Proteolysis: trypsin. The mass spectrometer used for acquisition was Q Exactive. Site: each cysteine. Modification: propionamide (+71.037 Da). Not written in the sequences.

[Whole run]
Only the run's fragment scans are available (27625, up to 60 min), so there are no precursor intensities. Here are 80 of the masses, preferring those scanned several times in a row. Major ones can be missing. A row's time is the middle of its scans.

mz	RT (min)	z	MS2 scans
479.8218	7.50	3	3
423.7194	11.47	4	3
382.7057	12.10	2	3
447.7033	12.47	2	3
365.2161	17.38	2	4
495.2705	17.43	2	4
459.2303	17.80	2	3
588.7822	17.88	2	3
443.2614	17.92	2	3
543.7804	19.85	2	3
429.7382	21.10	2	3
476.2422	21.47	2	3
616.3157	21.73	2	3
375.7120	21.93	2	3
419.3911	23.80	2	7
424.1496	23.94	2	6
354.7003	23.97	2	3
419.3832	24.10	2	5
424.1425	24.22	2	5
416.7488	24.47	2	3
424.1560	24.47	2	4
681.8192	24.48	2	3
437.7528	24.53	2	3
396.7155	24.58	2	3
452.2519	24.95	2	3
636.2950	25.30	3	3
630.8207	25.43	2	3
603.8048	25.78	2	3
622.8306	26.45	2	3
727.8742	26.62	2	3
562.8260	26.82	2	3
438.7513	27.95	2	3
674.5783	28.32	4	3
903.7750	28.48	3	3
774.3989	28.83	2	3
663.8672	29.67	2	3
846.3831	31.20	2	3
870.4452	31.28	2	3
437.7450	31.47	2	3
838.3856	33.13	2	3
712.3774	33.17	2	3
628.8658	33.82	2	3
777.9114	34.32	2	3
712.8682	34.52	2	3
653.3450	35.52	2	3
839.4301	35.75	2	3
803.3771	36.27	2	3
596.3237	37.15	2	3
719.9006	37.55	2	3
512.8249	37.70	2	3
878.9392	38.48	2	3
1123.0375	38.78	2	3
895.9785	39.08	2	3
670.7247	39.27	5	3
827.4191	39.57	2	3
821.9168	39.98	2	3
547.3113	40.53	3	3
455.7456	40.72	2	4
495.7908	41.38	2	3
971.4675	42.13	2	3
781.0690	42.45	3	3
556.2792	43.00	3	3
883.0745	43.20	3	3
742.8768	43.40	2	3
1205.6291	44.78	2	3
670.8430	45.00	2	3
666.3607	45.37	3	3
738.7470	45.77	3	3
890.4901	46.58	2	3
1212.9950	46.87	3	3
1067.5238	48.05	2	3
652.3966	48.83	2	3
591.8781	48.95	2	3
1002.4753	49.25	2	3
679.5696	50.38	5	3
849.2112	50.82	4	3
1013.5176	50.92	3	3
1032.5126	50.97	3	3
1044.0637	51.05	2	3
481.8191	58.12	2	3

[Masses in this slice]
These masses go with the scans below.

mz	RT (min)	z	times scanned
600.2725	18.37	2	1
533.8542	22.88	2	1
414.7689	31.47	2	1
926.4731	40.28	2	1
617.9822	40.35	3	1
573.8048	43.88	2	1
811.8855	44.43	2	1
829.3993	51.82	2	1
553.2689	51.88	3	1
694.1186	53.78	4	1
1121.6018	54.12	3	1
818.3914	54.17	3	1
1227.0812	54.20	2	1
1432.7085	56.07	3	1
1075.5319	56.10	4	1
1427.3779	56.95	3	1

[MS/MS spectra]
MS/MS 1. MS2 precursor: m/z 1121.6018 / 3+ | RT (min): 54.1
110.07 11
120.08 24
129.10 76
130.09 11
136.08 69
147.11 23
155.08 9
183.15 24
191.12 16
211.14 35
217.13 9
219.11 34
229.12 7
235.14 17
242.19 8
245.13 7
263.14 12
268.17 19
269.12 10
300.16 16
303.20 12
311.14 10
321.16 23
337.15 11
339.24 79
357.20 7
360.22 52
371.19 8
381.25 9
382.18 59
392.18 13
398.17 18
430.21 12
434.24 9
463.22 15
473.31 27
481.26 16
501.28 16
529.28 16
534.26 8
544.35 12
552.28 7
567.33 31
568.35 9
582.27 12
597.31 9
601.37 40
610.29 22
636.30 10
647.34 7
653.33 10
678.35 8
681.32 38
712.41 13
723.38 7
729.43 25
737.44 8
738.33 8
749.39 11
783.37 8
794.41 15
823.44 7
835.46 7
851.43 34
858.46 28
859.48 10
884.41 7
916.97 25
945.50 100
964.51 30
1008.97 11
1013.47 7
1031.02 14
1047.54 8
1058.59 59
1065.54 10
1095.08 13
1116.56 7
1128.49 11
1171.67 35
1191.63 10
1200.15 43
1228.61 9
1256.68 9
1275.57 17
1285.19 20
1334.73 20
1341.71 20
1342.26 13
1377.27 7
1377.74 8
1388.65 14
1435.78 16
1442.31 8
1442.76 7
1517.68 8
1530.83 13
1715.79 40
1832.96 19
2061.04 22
Fragment matches: none
Peptide candidates: none found

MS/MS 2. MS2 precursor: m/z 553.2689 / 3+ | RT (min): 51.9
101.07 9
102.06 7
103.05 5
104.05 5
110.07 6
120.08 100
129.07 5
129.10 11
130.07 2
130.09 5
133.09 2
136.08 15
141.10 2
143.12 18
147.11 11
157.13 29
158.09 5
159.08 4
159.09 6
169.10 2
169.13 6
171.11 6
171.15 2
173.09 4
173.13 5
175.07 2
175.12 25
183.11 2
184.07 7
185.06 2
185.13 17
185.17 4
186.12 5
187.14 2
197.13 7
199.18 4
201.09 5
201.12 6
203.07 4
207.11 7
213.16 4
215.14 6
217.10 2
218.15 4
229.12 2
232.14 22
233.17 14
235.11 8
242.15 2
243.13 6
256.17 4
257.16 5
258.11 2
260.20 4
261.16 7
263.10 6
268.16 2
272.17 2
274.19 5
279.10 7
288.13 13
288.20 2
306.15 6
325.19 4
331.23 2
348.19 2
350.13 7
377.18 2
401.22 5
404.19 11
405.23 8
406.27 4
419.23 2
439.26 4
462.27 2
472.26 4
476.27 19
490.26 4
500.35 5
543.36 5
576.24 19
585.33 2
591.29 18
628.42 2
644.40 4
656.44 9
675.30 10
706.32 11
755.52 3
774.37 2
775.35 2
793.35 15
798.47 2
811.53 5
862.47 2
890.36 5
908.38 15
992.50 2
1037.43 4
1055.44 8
Fragment matches: 104.05: Imm-M, 120.08: Imm-F, 157.13: a2, 158.09: y1-NH3, 159.08: int. AS, 175.07: int. DS-CO, 175.12: y1, 185.06: int. DS-H2O, 185.13: b2, 203.07: int. DS, 207.11: int. SF-CO, 217.10: int. SF-H2O, 233.17: int. FL-CO, 235.11: int. SF, 256.17: b3, 257.16: y2-NH3, 261.16: int. FL, 263.10: int. FD, 274.19: y2, 288.13: int. ASF-H2O, 306.15: int. ASF, 325.19: b4-H2O, 348.19: int. SFL, 350.13: int. FDS, 419.23: int. LASF, 462.27: a5, 472.26: b5-H2O, 476.27: y4, 490.26: b5, 591.29: y5, 706.32: y6, 775.35: y7-H2O, 793.35: y7, 890.36: y8-H2O, 908.38: y8, 1037.43: y9-H2O
Peptide candidates:
* ALASFLFDSDDAMVR, probability 99%

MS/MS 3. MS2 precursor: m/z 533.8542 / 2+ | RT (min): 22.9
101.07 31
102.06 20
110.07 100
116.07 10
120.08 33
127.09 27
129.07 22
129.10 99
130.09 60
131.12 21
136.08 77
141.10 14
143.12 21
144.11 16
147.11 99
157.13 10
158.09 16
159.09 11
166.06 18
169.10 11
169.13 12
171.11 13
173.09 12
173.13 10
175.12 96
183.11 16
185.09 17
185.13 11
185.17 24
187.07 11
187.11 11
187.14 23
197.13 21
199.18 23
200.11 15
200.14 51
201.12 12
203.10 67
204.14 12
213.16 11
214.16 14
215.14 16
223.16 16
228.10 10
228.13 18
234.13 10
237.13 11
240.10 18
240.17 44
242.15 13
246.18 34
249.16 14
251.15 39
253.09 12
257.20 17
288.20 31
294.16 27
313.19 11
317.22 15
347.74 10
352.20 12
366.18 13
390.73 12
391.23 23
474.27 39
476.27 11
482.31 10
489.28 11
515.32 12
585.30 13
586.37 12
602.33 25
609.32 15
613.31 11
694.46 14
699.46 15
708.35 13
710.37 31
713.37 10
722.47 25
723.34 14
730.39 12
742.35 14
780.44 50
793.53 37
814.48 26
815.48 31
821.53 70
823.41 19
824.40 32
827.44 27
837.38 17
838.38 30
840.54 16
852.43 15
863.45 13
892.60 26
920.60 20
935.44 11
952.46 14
Fragment matches: 102.06: Imm-E, 129.10: y1-H2O, 130.09: y1-NH3, 147.11: y1, 199.18: a2, 246.18: y2, 347.74: y6-NH3++, 694.46: y6-NH3, 722.47: b6, 793.53: a7, 821.53: b7, 840.54: y7, 892.60: a8, 920.60: b8
Peptide candidates:
* LIERPIVVK, probability 90%
Likely also present: TLHGFGEQQQGELR (3+, m/z 533.93): 175.12: y1, 215.14: b2, 288.20: y2, 352.20: b3, 474.27: y4, 602.33: y5, 613.31: b6, 730.39: y6, 742.35: b7

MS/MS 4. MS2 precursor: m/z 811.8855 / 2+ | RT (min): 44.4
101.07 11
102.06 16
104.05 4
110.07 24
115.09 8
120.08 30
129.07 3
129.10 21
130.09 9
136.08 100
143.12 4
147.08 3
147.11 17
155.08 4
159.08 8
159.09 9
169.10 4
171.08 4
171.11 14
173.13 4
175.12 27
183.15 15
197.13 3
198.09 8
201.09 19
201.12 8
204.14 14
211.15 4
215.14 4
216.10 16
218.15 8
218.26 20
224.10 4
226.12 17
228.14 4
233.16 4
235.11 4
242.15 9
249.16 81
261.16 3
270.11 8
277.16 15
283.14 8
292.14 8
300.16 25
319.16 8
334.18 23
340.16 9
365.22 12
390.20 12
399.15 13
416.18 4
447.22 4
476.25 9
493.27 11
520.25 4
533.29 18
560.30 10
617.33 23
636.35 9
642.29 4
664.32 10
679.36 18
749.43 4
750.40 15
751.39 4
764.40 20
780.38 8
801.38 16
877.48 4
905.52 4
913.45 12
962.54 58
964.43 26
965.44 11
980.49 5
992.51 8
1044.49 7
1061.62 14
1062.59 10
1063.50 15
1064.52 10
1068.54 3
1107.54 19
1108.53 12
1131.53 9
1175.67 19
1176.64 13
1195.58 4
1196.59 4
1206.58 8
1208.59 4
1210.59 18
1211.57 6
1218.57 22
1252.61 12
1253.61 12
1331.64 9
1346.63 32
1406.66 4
Fragment matches: 101.07: Imm-Q, 104.05: Imm-M, 120.08: Imm-F, 129.10: y1-H2O, 130.09: y1-NH3, 136.08: Imm-Y, 147.11: y1, 159.09: Imm-W, 198.09: int. GAS-H2O, 201.12: y2-NH3, 216.10: int. GAS, 218.15: y2, 242.15: int. IGA, 249.16: a2, 277.16: b2, 334.18: b3, 365.22: y3, 476.25: y4-NH3, 493.27: y4, 679.36: y5, 750.40: y6, 913.45: y7, 1044.49: y8, 1131.53: y9, 1218.57: y10, 1346.63: y12
Peptide candidates:
* YIGASSMYAWQFAK, probability 99%

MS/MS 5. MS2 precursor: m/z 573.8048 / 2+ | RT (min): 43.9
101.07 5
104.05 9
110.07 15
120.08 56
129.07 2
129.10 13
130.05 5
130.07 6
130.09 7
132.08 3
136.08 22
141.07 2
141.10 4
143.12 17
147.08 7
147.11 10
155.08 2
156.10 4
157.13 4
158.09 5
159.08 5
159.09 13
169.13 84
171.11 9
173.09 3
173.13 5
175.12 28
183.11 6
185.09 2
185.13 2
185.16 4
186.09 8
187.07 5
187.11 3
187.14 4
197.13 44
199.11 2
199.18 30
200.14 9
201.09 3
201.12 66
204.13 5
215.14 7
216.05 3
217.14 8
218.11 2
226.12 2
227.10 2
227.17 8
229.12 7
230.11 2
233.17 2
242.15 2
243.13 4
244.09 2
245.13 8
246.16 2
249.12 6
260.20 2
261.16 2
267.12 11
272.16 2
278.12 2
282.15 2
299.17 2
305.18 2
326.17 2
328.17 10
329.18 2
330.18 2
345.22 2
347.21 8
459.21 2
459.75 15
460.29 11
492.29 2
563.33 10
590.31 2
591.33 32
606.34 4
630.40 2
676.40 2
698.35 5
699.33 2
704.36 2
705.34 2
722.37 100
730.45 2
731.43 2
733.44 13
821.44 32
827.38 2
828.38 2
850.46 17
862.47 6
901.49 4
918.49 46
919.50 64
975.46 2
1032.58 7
Fragment matches: 104.05: Imm-M, 158.09: y1-NH3, 175.12: y1, 201.12: a2, 229.12: b2, 246.16: y2, 326.17: b3, 330.18: y3-NH3, 347.21: y3, 459.21: int. PVMM, 459.75: y8++, 460.29: y4, 591.33: y5, 704.36: y6-H2O, 705.34: y6-NH3, 722.37: y6, 821.44: y7, 918.49: y8
Peptide candidates:
* DIPVMMLTAR, probability 99%
Likely also present: ILGEGIAFGLR (2+, m/z 573.34): 227.17: b2, 345.22: y3, 492.29: y4, 563.33: y5, 733.44: y7, 919.50: y9

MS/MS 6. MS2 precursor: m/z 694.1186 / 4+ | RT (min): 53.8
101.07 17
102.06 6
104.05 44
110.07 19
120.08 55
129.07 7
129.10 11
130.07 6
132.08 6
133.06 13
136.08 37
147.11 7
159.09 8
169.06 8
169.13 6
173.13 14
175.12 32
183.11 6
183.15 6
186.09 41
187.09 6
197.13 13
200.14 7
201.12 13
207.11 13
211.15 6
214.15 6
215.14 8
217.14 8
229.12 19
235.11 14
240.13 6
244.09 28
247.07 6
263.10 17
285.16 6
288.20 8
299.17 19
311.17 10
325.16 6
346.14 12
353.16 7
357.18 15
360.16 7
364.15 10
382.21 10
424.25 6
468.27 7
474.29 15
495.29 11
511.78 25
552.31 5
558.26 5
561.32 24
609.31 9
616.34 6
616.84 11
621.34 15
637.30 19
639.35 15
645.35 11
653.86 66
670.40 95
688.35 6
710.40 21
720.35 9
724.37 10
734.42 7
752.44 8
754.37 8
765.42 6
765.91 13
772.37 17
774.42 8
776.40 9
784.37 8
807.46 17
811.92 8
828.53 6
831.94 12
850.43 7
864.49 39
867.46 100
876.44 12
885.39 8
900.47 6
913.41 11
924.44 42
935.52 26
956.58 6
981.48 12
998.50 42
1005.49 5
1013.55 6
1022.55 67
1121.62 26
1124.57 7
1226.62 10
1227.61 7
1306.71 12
Fragment matches: 101.07: Imm-Q, 104.05: Imm-M, 110.07: Imm-H, 129.07: int. AG, 159.09: Imm-W, 169.13: int. PV-CO, 173.13: int. SI-CO, 175.12: y1, 183.11: int. SI-H2O, 183.15: a2, 186.09: int. NA, 187.09: int. NA iso1, 197.13: int. PV, 201.12: int. SI, 211.15: b2, 229.12: int. ID, 247.07: int. DM, 285.16: int. VNA, 288.20: y2, 299.17: int. QLG, 311.17: int. PVN, 353.16: int. SAGH, 357.18: int. LDQ, 360.16: int. IDM, 382.21: int. PVNA, 424.25: b4, 468.27: y8++, 474.29: y3, 495.29: b5, 511.78: y9++, 552.31: b6, 561.32: y10++, 616.34: y11-H2O++, 616.84: y11-NH3++, 621.34: b7-H2O, 639.35: b7, 645.35: y12-NH3++, 653.86: y12++, 670.40: y5, 710.40: y13++, 734.42: b8-H2O, 752.44: b8, 765.42: y14-H2O++, 765.91: y14-NH3++, 774.42: y14++, 807.46: y6, 831.94: y15++, 850.43: b9-NH3, 864.49: y7, 867.46: b9, 935.52: y8, 981.48: b10-NH3, 998.50: b10, 1022.55: y9, 1121.62: y10, 1226.62: b12, 1306.71: y12
Peptide candidates:
* IPVNAGSIDMLDQLGQVSAGHPVWLR, probability 99%

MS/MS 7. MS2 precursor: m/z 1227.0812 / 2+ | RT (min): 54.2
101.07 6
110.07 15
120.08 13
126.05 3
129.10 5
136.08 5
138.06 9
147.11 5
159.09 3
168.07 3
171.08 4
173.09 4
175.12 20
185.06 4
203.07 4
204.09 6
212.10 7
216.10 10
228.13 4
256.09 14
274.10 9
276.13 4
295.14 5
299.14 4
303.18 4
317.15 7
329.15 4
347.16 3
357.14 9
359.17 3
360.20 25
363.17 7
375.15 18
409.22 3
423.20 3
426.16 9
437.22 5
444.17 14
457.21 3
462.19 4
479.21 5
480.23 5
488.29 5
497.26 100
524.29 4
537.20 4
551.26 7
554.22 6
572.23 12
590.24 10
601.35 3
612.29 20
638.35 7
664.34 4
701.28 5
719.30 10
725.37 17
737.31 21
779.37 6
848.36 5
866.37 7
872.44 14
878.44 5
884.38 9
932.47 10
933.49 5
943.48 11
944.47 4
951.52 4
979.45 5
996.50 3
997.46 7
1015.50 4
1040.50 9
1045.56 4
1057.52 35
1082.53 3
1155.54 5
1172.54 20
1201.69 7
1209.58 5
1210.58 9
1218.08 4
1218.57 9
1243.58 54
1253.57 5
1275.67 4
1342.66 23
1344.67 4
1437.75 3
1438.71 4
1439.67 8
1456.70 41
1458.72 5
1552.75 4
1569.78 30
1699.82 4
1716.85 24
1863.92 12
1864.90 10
Fragment matches: 101.07: Imm-Q, 110.07: Imm-H, 120.08: Imm-F, 173.09: int. AT, 175.12: y1, 185.06: b2-H2O, 203.07: b2, 216.10: int. SQ, 228.13: int. LN, 256.09: b3-H2O, 274.10: b3, 276.13: int. QF, 295.14: int. FF, 299.14: int. TSQ-H2O, 303.18: y2, 317.15: int. TSQ, 347.16: a4, 357.14: b4-H2O, 360.20: y3, 363.17: int. SQF, 375.15: b4, 423.20: int. QFF, 444.17: b5-H2O, 462.19: b5, 480.23: y4-NH3, 497.26: y4, 572.23: b6-H2O, 590.24: b6, 612.29: y5, 719.30: b7-H2O, 725.37: y6, 737.31: b7, 866.37: b8-H2O, 872.44: y7, 884.38: b8, 932.47: y16++, 943.48: y8, 979.45: b9-H2O, 996.50: y17++, 997.46: b9, 1040.50: y9-NH3, 1057.52: y9, 1172.54: y10, 1210.58: b11, 1218.08: p-H2O++, 1218.57: p-NH3++, 1243.58: y11, 1342.66: y12, 1439.67: y13-NH3, 1456.70: y13, 1552.75: y14-NH3, 1569.78: y14, 1699.82: y15-NH3, 1716.85: y15, 1863.92: y16
Peptide candidates:
* DSATSQFFLNVADNAFLDHGQR, probability 99%

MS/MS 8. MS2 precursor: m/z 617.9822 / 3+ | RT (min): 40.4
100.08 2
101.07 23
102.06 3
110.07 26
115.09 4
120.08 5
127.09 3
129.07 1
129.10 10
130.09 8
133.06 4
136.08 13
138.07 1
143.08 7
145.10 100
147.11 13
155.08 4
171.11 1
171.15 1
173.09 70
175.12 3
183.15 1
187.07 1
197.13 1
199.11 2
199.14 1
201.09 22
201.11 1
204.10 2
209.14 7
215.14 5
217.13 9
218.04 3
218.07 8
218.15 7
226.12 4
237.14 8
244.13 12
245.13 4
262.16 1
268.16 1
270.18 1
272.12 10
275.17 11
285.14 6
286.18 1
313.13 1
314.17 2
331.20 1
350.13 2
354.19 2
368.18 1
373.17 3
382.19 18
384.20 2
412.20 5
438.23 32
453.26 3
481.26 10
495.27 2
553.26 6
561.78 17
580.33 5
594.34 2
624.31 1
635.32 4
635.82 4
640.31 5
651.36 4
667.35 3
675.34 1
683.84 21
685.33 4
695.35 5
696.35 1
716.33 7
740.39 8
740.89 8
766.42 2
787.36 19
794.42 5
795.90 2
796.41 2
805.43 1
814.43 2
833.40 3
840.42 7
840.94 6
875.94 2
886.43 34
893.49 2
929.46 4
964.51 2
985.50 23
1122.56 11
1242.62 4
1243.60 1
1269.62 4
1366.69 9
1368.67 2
Fragment matches: 101.07: int. GA-CO, 102.06: Imm-E, 110.07: Imm-H, 115.09: int. AA-CO, 120.08: Imm-F, 129.07: int. GA, 129.10: y1-H2O, 130.09: y1-NH3, 136.08: Imm-Y, 143.08: int. AA, 145.10: a2, 147.11: y1, 155.08: b2-H2O, 171.11: int. VA, 171.15: int. VV-CO, 173.09: b2, 199.14: int. VV, 201.09: int. AE, 209.14: int. HV-CO, 217.13: int. PF-CO, 218.15: y2, 226.12: b3-H2O, 237.14: int. HV, 244.13: b3, 245.13: int. PF, 270.18: int. VVA, 272.12: int. AAE, 275.17: y3, 285.14: int. FH, 314.17: int. AEL, 350.13: int. AYD, 373.17: b4, 382.19: int. PFH, 384.20: int. FHV, 438.23: y4, 481.26: int. PFHV, 495.27: int. LPFH, 553.26: y5, 561.78: y10++, 580.33: int. PFHVV, 635.32: y11++, 635.82: y11++ iso1, 651.36: int. PFHVVA, 683.84: y12++, 716.33: y6, 740.39: y13++, 740.89: y13++ iso1, 787.36: y7, 795.90: y14-H2O++, 840.42: y15++, 875.94: y16++, 886.43: y8, 985.50: y9, 1122.56: y10, 1269.62: y11, 1366.69: y12
Peptide candidates:
* TAAELPFHVVAYDYGAK, probability 99%

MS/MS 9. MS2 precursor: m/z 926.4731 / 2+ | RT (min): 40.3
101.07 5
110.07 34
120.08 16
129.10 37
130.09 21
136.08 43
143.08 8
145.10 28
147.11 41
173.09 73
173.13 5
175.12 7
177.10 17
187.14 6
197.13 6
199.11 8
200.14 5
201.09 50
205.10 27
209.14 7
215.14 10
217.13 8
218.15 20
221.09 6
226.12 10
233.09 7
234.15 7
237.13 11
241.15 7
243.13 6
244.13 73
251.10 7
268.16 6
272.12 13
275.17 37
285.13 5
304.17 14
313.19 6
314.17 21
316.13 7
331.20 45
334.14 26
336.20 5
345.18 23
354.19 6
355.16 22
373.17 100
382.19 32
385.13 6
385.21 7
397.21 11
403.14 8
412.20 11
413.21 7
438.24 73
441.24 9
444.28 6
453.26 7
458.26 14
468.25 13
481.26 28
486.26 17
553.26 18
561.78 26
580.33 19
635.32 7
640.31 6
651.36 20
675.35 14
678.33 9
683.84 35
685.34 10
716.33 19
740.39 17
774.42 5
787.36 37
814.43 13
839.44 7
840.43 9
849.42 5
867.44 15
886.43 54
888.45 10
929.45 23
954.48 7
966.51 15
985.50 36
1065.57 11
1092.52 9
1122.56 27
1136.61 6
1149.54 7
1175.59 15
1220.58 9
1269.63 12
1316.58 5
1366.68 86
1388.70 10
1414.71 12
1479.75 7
The same neutral mass as scan 8, at another charge and at about the same time. Recurring here: scan 8's y10, y10++, y11, y11++, y12, y12++, y13++ and y15++.
Fragment matches: 110.07: Imm-H, 120.08: Imm-F, 129.10: y1-H2O, 130.09: y1-NH3, 136.08: Imm-Y, 143.08: int. AA, 145.10: a2, 147.11: y1, 173.09: b2, 200.14: y2-H2O, 201.09: int. AE, 209.14: int. HV-CO, 215.14: int. EL-CO, 218.15: y2, 221.09: int. YG, 226.12: b3-H2O, 237.13: int. HV, 243.13: int. EL, 244.13: b3, 272.12: int. AAE, 275.17: y3, 285.13: int. FH, 314.17: int. AEL, 336.20: int. HVV, 345.18: a4, 355.16: b4-H2O, 373.17: b4, 382.19: int. PFH, 385.21: int. AAEL, 438.24: y4, 458.26: a5, 468.25: b5-H2O, 481.26: int. PFHV, 486.26: b5, 553.26: y5, 561.78: y10++, 580.33: int. PFHVV, 635.32: y11++, 651.36: int. PFHVVA, 683.84: y12++, 716.33: y6, 740.39: y13++, 787.36: y7, 839.44: a8, 840.43: y15++, 849.42: b8-H2O, 867.44: b8, 886.43: y8, 966.51: b9, 985.50: y9, 1065.57: b10, 1122.56: y10, 1136.61: b11, 1269.63: y11, 1366.68: y12, 1414.71: b13, 1479.75: y13
Peptide candidates:
* TAAELPFHVVAYDYGAK, probability 99%

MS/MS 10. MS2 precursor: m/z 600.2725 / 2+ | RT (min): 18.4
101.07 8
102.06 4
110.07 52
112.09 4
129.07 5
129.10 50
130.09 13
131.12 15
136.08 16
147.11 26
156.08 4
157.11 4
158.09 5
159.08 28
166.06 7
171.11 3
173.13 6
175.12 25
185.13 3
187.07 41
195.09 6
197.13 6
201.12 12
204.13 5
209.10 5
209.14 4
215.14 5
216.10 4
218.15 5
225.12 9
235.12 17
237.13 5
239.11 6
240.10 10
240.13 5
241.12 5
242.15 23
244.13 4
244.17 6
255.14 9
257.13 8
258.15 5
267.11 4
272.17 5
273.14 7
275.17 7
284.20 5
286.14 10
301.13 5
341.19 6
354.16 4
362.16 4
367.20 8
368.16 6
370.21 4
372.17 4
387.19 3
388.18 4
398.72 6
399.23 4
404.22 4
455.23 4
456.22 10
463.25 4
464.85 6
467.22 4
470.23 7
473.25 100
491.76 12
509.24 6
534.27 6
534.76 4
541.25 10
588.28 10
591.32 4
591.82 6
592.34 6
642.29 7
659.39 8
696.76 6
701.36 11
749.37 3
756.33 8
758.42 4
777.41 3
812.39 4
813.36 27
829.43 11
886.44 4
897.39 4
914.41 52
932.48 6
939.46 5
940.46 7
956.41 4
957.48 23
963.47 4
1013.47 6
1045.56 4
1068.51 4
Fragment matches: 129.10: y1-H2O, 130.09: y1-NH3, 136.08: Imm-Y, 147.11: y1, 159.08: a2, 187.07: b2, 258.15: a3, 286.14: b3, 367.20: y3, 387.19: b4, 541.25: y4, 642.29: y5, 756.33: y6, 813.36: y7, 897.39: y8-NH3, 914.41: y8, 1013.47: y9
Peptide candidates:
* DAVTGNTCGYK, probability 99%

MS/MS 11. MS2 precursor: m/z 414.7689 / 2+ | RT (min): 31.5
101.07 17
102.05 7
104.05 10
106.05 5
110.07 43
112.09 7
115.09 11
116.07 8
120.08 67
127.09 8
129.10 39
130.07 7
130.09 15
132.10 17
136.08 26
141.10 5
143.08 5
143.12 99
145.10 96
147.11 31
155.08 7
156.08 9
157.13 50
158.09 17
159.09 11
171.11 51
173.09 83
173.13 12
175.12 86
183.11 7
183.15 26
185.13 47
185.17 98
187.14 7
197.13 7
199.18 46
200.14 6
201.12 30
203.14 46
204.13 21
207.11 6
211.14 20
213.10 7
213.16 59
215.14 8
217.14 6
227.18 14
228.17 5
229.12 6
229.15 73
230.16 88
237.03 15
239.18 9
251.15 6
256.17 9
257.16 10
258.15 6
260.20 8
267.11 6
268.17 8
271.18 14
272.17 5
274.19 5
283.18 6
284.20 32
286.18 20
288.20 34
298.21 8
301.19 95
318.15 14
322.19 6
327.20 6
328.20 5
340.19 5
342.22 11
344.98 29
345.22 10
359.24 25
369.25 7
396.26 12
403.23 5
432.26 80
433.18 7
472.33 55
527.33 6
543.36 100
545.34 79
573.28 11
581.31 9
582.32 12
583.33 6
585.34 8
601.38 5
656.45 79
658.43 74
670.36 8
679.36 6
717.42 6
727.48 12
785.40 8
Fragment matches: 112.09: Imm-R-NH3, 145.10: a2, 155.08: b2-H2O, 158.09: y1-NH3, 173.09: b2, 175.12: y1, 256.17: int. ALA, 268.17: b3-H2O, 271.18: y2-NH3, 286.18: b3, 288.20: y2, 298.21: int. LAI, 342.22: y3-NH3, 359.24: y3, 369.25: int. ALAI, 472.33: y4, 543.36: y5, 656.45: y6, 727.48: y7
Peptide candidates:
* TALAIALR, probability 50%
* TALALALR, probability 50%
The sequence fits with Ile and with Leu.

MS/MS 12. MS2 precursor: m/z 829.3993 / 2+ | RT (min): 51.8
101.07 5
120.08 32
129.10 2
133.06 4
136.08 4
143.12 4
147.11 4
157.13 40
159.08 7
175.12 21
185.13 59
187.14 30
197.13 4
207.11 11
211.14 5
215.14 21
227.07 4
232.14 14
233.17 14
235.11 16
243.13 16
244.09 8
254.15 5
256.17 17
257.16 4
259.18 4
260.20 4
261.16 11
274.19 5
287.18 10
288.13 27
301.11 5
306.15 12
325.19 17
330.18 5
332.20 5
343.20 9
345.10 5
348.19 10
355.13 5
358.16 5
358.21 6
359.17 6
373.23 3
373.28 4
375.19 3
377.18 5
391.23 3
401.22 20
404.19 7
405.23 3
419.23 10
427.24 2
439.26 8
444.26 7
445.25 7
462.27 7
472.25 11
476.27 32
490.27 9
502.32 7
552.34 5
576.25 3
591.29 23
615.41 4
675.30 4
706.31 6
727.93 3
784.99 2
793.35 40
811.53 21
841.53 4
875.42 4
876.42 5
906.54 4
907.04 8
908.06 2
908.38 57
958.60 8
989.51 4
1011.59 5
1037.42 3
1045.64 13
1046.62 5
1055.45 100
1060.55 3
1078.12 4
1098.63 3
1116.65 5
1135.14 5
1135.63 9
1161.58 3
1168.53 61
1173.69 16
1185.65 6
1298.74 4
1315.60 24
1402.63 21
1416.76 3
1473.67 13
The same neutral mass as scan 2, in a different charge state and at about the same time. The peaks in common include that scan's b3, b5, y1, y2, y4, y5, y7 and y8.
Fragment matches: 120.08: Imm-F, 157.13: a2, 159.08: int. AS, 175.12: y1, 185.13: b2, 207.11: int. SF-CO, 233.17: int. FL-CO, 235.11: int. SF, 256.17: b3, 257.16: y2-NH3, 261.16: int. FL, 274.19: y2, 288.13: int. ASF-H2O, 306.15: int. ASF, 325.19: b4-H2O, 343.20: b4, 348.19: int. SFL, 405.23: y3, 419.23: int. LASF, 462.27: a5, 472.25: b5-H2O, 476.27: y4, 490.27: b5, 591.29: y5, 793.35: y7, 908.38: y8, 1055.45: y9, 1168.53: y10, 1315.60: y11, 1402.63: y12, 1473.67: y13
Peptide candidates:
* ALASFLFDSDDAMVR, probability 99%

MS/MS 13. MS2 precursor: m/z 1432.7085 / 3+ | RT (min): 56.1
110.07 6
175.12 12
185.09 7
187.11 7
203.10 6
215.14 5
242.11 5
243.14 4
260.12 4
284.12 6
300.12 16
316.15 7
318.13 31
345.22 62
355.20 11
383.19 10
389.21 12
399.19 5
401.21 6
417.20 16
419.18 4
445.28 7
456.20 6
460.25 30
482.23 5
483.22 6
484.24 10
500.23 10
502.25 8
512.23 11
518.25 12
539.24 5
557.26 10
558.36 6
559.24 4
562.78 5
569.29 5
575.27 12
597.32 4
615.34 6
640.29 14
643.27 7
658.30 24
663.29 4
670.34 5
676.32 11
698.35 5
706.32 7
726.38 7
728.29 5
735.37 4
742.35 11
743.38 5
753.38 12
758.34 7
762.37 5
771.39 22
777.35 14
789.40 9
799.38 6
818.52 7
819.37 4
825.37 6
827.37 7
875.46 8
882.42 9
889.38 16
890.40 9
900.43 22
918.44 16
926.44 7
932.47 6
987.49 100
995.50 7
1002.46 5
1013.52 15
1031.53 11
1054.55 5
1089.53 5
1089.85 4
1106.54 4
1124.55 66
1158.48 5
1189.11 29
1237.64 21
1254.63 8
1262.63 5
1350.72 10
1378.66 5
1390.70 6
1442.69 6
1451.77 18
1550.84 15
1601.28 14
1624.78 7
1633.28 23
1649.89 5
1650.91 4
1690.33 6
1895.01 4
Fragment matches: 110.07: Imm-H, 175.12: y1, 185.09: b2-H2O, 203.10: b2, 215.14: int. TI, 242.11: int. TGT-H2O, 243.14: int. IE, 260.12: int. TGT, 284.12: int. PEG, 300.12: b3-H2O, 316.15: int. TDV, 318.13: b3, 345.22: y3, 383.19: int. PEGV, 389.21: a4, 399.19: b4-H2O, 417.20: b4, 460.25: y4, 483.22: int. PGDNV, 500.23: b5-H2O, 512.23: int. PEGVE, 518.25: b5, 557.26: b6-H2O, 562.78: y10++, 575.27: b6, 643.27: int. PEGVEM, 658.30: b7-H2O, 676.32: b7, 706.32: y6, 726.38: y13++, 771.39: b8-H2O, 777.35: y7, 789.40: b8, 900.43: b9-H2O, 918.44: b9, 987.49: y9, 1013.52: b10-H2O, 1031.53: b10, 1054.55: y19++, 1106.54: y10-H2O, 1124.55: y10, 1189.11: y22++, 1237.64: y11, 1262.63: y23++, 1350.72: y12, 1451.77: y13, 1550.84: y14, 1601.28: y30-CH4SO++, 1624.78: y30-NH3++, 1633.28: y30++
Peptide candidates:
* TTDVTGTIELPEGVEMVM(ox)PGDNVNMVVTLIHPIAMDDGLR, probability 65%
* TTDVTGTIELPEGVEM(ox)VMPGDNVNMVVTLIHPIAMDDGLR, probability 30%
The site of the modification is ambiguous.

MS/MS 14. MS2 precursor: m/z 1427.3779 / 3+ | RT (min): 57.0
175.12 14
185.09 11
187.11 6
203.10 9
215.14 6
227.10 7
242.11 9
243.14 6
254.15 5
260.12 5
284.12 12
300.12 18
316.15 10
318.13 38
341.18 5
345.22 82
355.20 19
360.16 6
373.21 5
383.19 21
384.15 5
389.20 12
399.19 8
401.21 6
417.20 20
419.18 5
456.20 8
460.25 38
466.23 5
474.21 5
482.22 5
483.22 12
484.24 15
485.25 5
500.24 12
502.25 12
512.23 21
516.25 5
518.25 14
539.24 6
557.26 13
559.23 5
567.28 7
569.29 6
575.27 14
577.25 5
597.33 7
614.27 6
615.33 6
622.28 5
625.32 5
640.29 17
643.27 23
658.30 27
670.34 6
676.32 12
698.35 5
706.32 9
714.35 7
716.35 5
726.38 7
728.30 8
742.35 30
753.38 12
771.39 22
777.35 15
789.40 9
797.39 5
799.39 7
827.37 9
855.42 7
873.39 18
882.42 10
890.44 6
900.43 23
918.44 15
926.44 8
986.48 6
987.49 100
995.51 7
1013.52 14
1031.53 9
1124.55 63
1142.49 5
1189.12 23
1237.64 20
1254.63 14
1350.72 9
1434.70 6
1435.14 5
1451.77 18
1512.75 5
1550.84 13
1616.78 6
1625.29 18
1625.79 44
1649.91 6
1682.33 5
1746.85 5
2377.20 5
Fragment matches: 175.12: y1, 185.09: b2-H2O, 203.10: b2, 215.14: int. TI, 227.10: int. PE, 242.11: int. TGT-H2O, 243.14: int. IE, 260.12: int. TGT, 284.12: int. PEG, 300.12: b3-H2O, 316.15: int. TDV, 318.13: b3, 345.22: y3, 360.16: int. VEM, 383.19: int. PEGV, 384.15: int. PGDN, 389.20: a4, 399.19: b4-H2O, 417.20: b4, 460.25: y4, 483.22: int. PGDNV, 500.24: b5-H2O, 512.23: int. PEGVE, 518.25: b5, 557.26: b6-H2O, 575.27: b6, 643.27: int. PEGVEM, 658.30: b7-H2O, 676.32: b7, 706.32: y6, 771.39: b8-H2O, 777.35: y7, 789.40: b8, 890.44: y8, 900.43: b9-H2O, 918.44: b9, 987.49: y9, 1013.52: b10-H2O, 1031.53: b10, 1124.55: y10, 1189.12: y22++, 1237.64: y11, 1254.63: y23++, 1350.72: y12, 1451.77: y13, 1550.84: y14, 1616.78: y30-NH3++, 1625.29: y30++, 1625.79: y30++ iso1, 1649.91: y15, 2377.20: y22
Peptide candidates:
* TTDVTGTIELPEGVEMVMPGDNVNMVVTLIHPIAMDDGLR, probability 99%

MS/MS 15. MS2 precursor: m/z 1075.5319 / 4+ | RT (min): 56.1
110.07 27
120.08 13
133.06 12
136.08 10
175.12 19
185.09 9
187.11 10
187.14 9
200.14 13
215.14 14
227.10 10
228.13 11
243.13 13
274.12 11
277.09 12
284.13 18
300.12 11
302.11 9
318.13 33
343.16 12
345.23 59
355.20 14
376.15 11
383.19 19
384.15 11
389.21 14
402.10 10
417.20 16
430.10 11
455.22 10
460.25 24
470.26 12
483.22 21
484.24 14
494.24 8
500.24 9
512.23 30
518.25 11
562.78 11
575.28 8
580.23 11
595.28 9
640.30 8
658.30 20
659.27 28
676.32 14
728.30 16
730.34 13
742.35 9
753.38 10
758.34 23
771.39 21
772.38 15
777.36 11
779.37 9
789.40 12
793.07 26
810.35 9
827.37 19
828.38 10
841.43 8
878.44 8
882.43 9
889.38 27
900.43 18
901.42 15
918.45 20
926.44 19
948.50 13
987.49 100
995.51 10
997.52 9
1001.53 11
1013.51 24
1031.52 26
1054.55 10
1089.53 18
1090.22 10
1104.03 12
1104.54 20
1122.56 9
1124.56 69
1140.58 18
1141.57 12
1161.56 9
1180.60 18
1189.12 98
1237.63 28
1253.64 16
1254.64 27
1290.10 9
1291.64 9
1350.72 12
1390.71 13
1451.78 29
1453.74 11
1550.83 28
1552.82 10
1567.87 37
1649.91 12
Fragment matches: 110.07: Imm-H, 175.12: y1, 185.09: b2-H2O, 187.14: int. TI-CO, 215.14: int. TI, 227.10: int. PE, 243.13: int. IE, 277.09: int. EM(ox), 284.13: int. PEG, 300.12: b3-H2O, 318.13: b3, 345.23: y3, 376.15: int. VEM(ox), 383.19: int. PEGV, 417.20: b4, 460.25: y4, 483.22: int. PGDNV, 500.24: b5-H2O, 512.23: int. PEGVE, 518.25: b5, 562.78: y10++, 575.28: b6, 658.30: b7-H2O, 659.27: int. PEGVEM(ox), 676.32: b7, 771.39: b8-H2O, 777.36: y7, 789.40: b8, 793.07: y22+++, 900.43: b9-H2O, 918.45: b9, 987.49: y9, 995.51: y37++++, 997.52: y18++, 1013.51: b10-H2O, 1031.52: b10, 1054.55: y19++, 1124.56: y10, 1140.58: y21++, 1180.60: y22-NH3++, 1189.12: y22++, 1237.63: y11, 1254.64: y23++, 1350.72: y12, 1451.78: y13, 1550.83: y14, 1649.91: y15
Peptide candidates:
* TTDVTGTIELPEGVEM(ox)VMPGDNVNMVVTLIHPIAMDDGLR picked at isotope +3, probability 80%
* TTDVTGTIELPEGVEMVM(ox)PGDNVNMVVTLIHPIAMDDGLR picked at isotope +3, probability 15%
The site of the modification is ambiguous.

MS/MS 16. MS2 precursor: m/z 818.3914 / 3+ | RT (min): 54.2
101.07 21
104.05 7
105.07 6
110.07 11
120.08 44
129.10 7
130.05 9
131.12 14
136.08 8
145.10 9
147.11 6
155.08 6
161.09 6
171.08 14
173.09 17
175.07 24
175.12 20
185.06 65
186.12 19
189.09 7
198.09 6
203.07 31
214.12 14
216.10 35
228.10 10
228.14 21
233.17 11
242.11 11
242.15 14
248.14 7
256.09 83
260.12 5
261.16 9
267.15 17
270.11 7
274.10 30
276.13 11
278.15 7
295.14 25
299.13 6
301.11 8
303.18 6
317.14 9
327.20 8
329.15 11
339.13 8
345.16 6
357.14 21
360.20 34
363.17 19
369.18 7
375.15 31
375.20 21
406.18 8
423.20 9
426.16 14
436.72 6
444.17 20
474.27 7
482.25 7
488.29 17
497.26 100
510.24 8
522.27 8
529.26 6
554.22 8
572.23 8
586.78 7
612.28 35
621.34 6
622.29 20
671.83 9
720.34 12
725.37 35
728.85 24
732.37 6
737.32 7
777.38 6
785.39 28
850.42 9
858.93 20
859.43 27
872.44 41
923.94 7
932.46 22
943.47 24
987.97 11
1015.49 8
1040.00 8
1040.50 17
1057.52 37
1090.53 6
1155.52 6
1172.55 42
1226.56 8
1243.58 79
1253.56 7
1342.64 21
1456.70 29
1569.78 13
The same neutral mass as scan 7, in a different charge state and at about the same time. Recurring here: that scan's y8, y9, y10, y11, y12, y13, y14 and y16++.
Fragment matches: 101.07: Imm-Q, 110.07: Imm-H, 120.08: Imm-F, 145.10: int. AT-CO, 155.08: int. AT-H2O, 161.09: int. TS-CO, 171.08: int. TS-H2O, 173.09: int. AT, 175.07: a2, 175.12: y1, 185.06: b2-H2O, 186.12: int. NV-CO, 189.09: int. TS, 198.09: int. SQ-H2O, 203.07: b2, 214.12: int. NV, 216.10: int. SQ, 228.14: int. LN, 233.17: int. FL-CO, 242.11: int. SAT-H2O, 248.14: int. QF-CO, 256.09: b3-H2O, 260.12: int. SAT, 261.16: int. FL, 267.15: int. FF-CO, 274.10: b3, 276.13: int. QF, 295.14: int. FF, 299.13: int. TSQ-H2O, 301.11: int. ADN, 303.18: y2, 317.14: int. TSQ, 327.20: int. LNV, 345.16: int. SQF-H2O, 357.14: b4-H2O, 360.20: y3, 363.17: int. SQF, 375.15: b4, 375.20: int. FLN, 423.20: int. QFF, 436.72: y7++, 444.17: b5-H2O, 474.27: int. FLNV, 497.26: y4, 510.24: int. SQFF, 522.27: int. FFLN, 529.26: y9++, 572.23: b6-H2O, 586.78: y10++, 612.28: y5, 622.29: y11++, 671.83: y12++, 720.34: y13-NH3++, 725.37: y6, 728.85: y13++, 737.32: b7, 785.39: y14++, 850.42: y15-NH3++, 858.93: y15++, 859.43: y15++ iso1, 872.44: y7, 923.94: y16-NH3++, 932.46: y16++, 943.47: y8, 987.97: y17-NH3++, 1040.00: y18++, 1040.50: y9-NH3, 1057.52: y9, 1090.53: y19++, 1155.52: y10-NH3, 1172.55: y10, 1226.56: y11-NH3, 1243.58: y11, 1342.64: y12, 1456.70: y13, 1569.78: y14
Peptide candidates:
* DSATSQFFLNVADNAFLDHGQR, probability 99%

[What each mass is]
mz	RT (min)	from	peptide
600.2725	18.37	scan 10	DAVTGNTCGYK
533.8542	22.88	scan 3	LIERPIVVK
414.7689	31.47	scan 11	TALAIALR (I or L uncertain)
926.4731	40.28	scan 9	TAAELPFHVVAYDYGAK
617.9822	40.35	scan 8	TAAELPFHVVAYDYGAK
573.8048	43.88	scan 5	DIPVMMLTAR
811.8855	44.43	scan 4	YIGASSMYAWQFAK
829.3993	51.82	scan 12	ALASFLFDSDDAMVR
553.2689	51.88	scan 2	ALASFLFDSDDAMVR
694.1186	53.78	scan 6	IPVNAGSIDMLDQLGQVSAGHPVWLR
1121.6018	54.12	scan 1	unknown
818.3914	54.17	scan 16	DSATSQFFLNVADNAFLDHGQR
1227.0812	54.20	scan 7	DSATSQFFLNVADNAFLDHGQR
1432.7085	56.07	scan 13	TTDVTGTIELPEGVEMVM(ox)PGDNVNMVVTLIHPIAMDDGLR (site uncertain)
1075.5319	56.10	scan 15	TTDVTGTIELPEGVEM(ox)VMPGDNVNMVVTLIHPIAMDDGLR picked at isotope +3 (site uncertain)
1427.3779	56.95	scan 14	TTDVTGTIELPEGVEMVMPGDNVNMVVTLIHPIAMDDGLR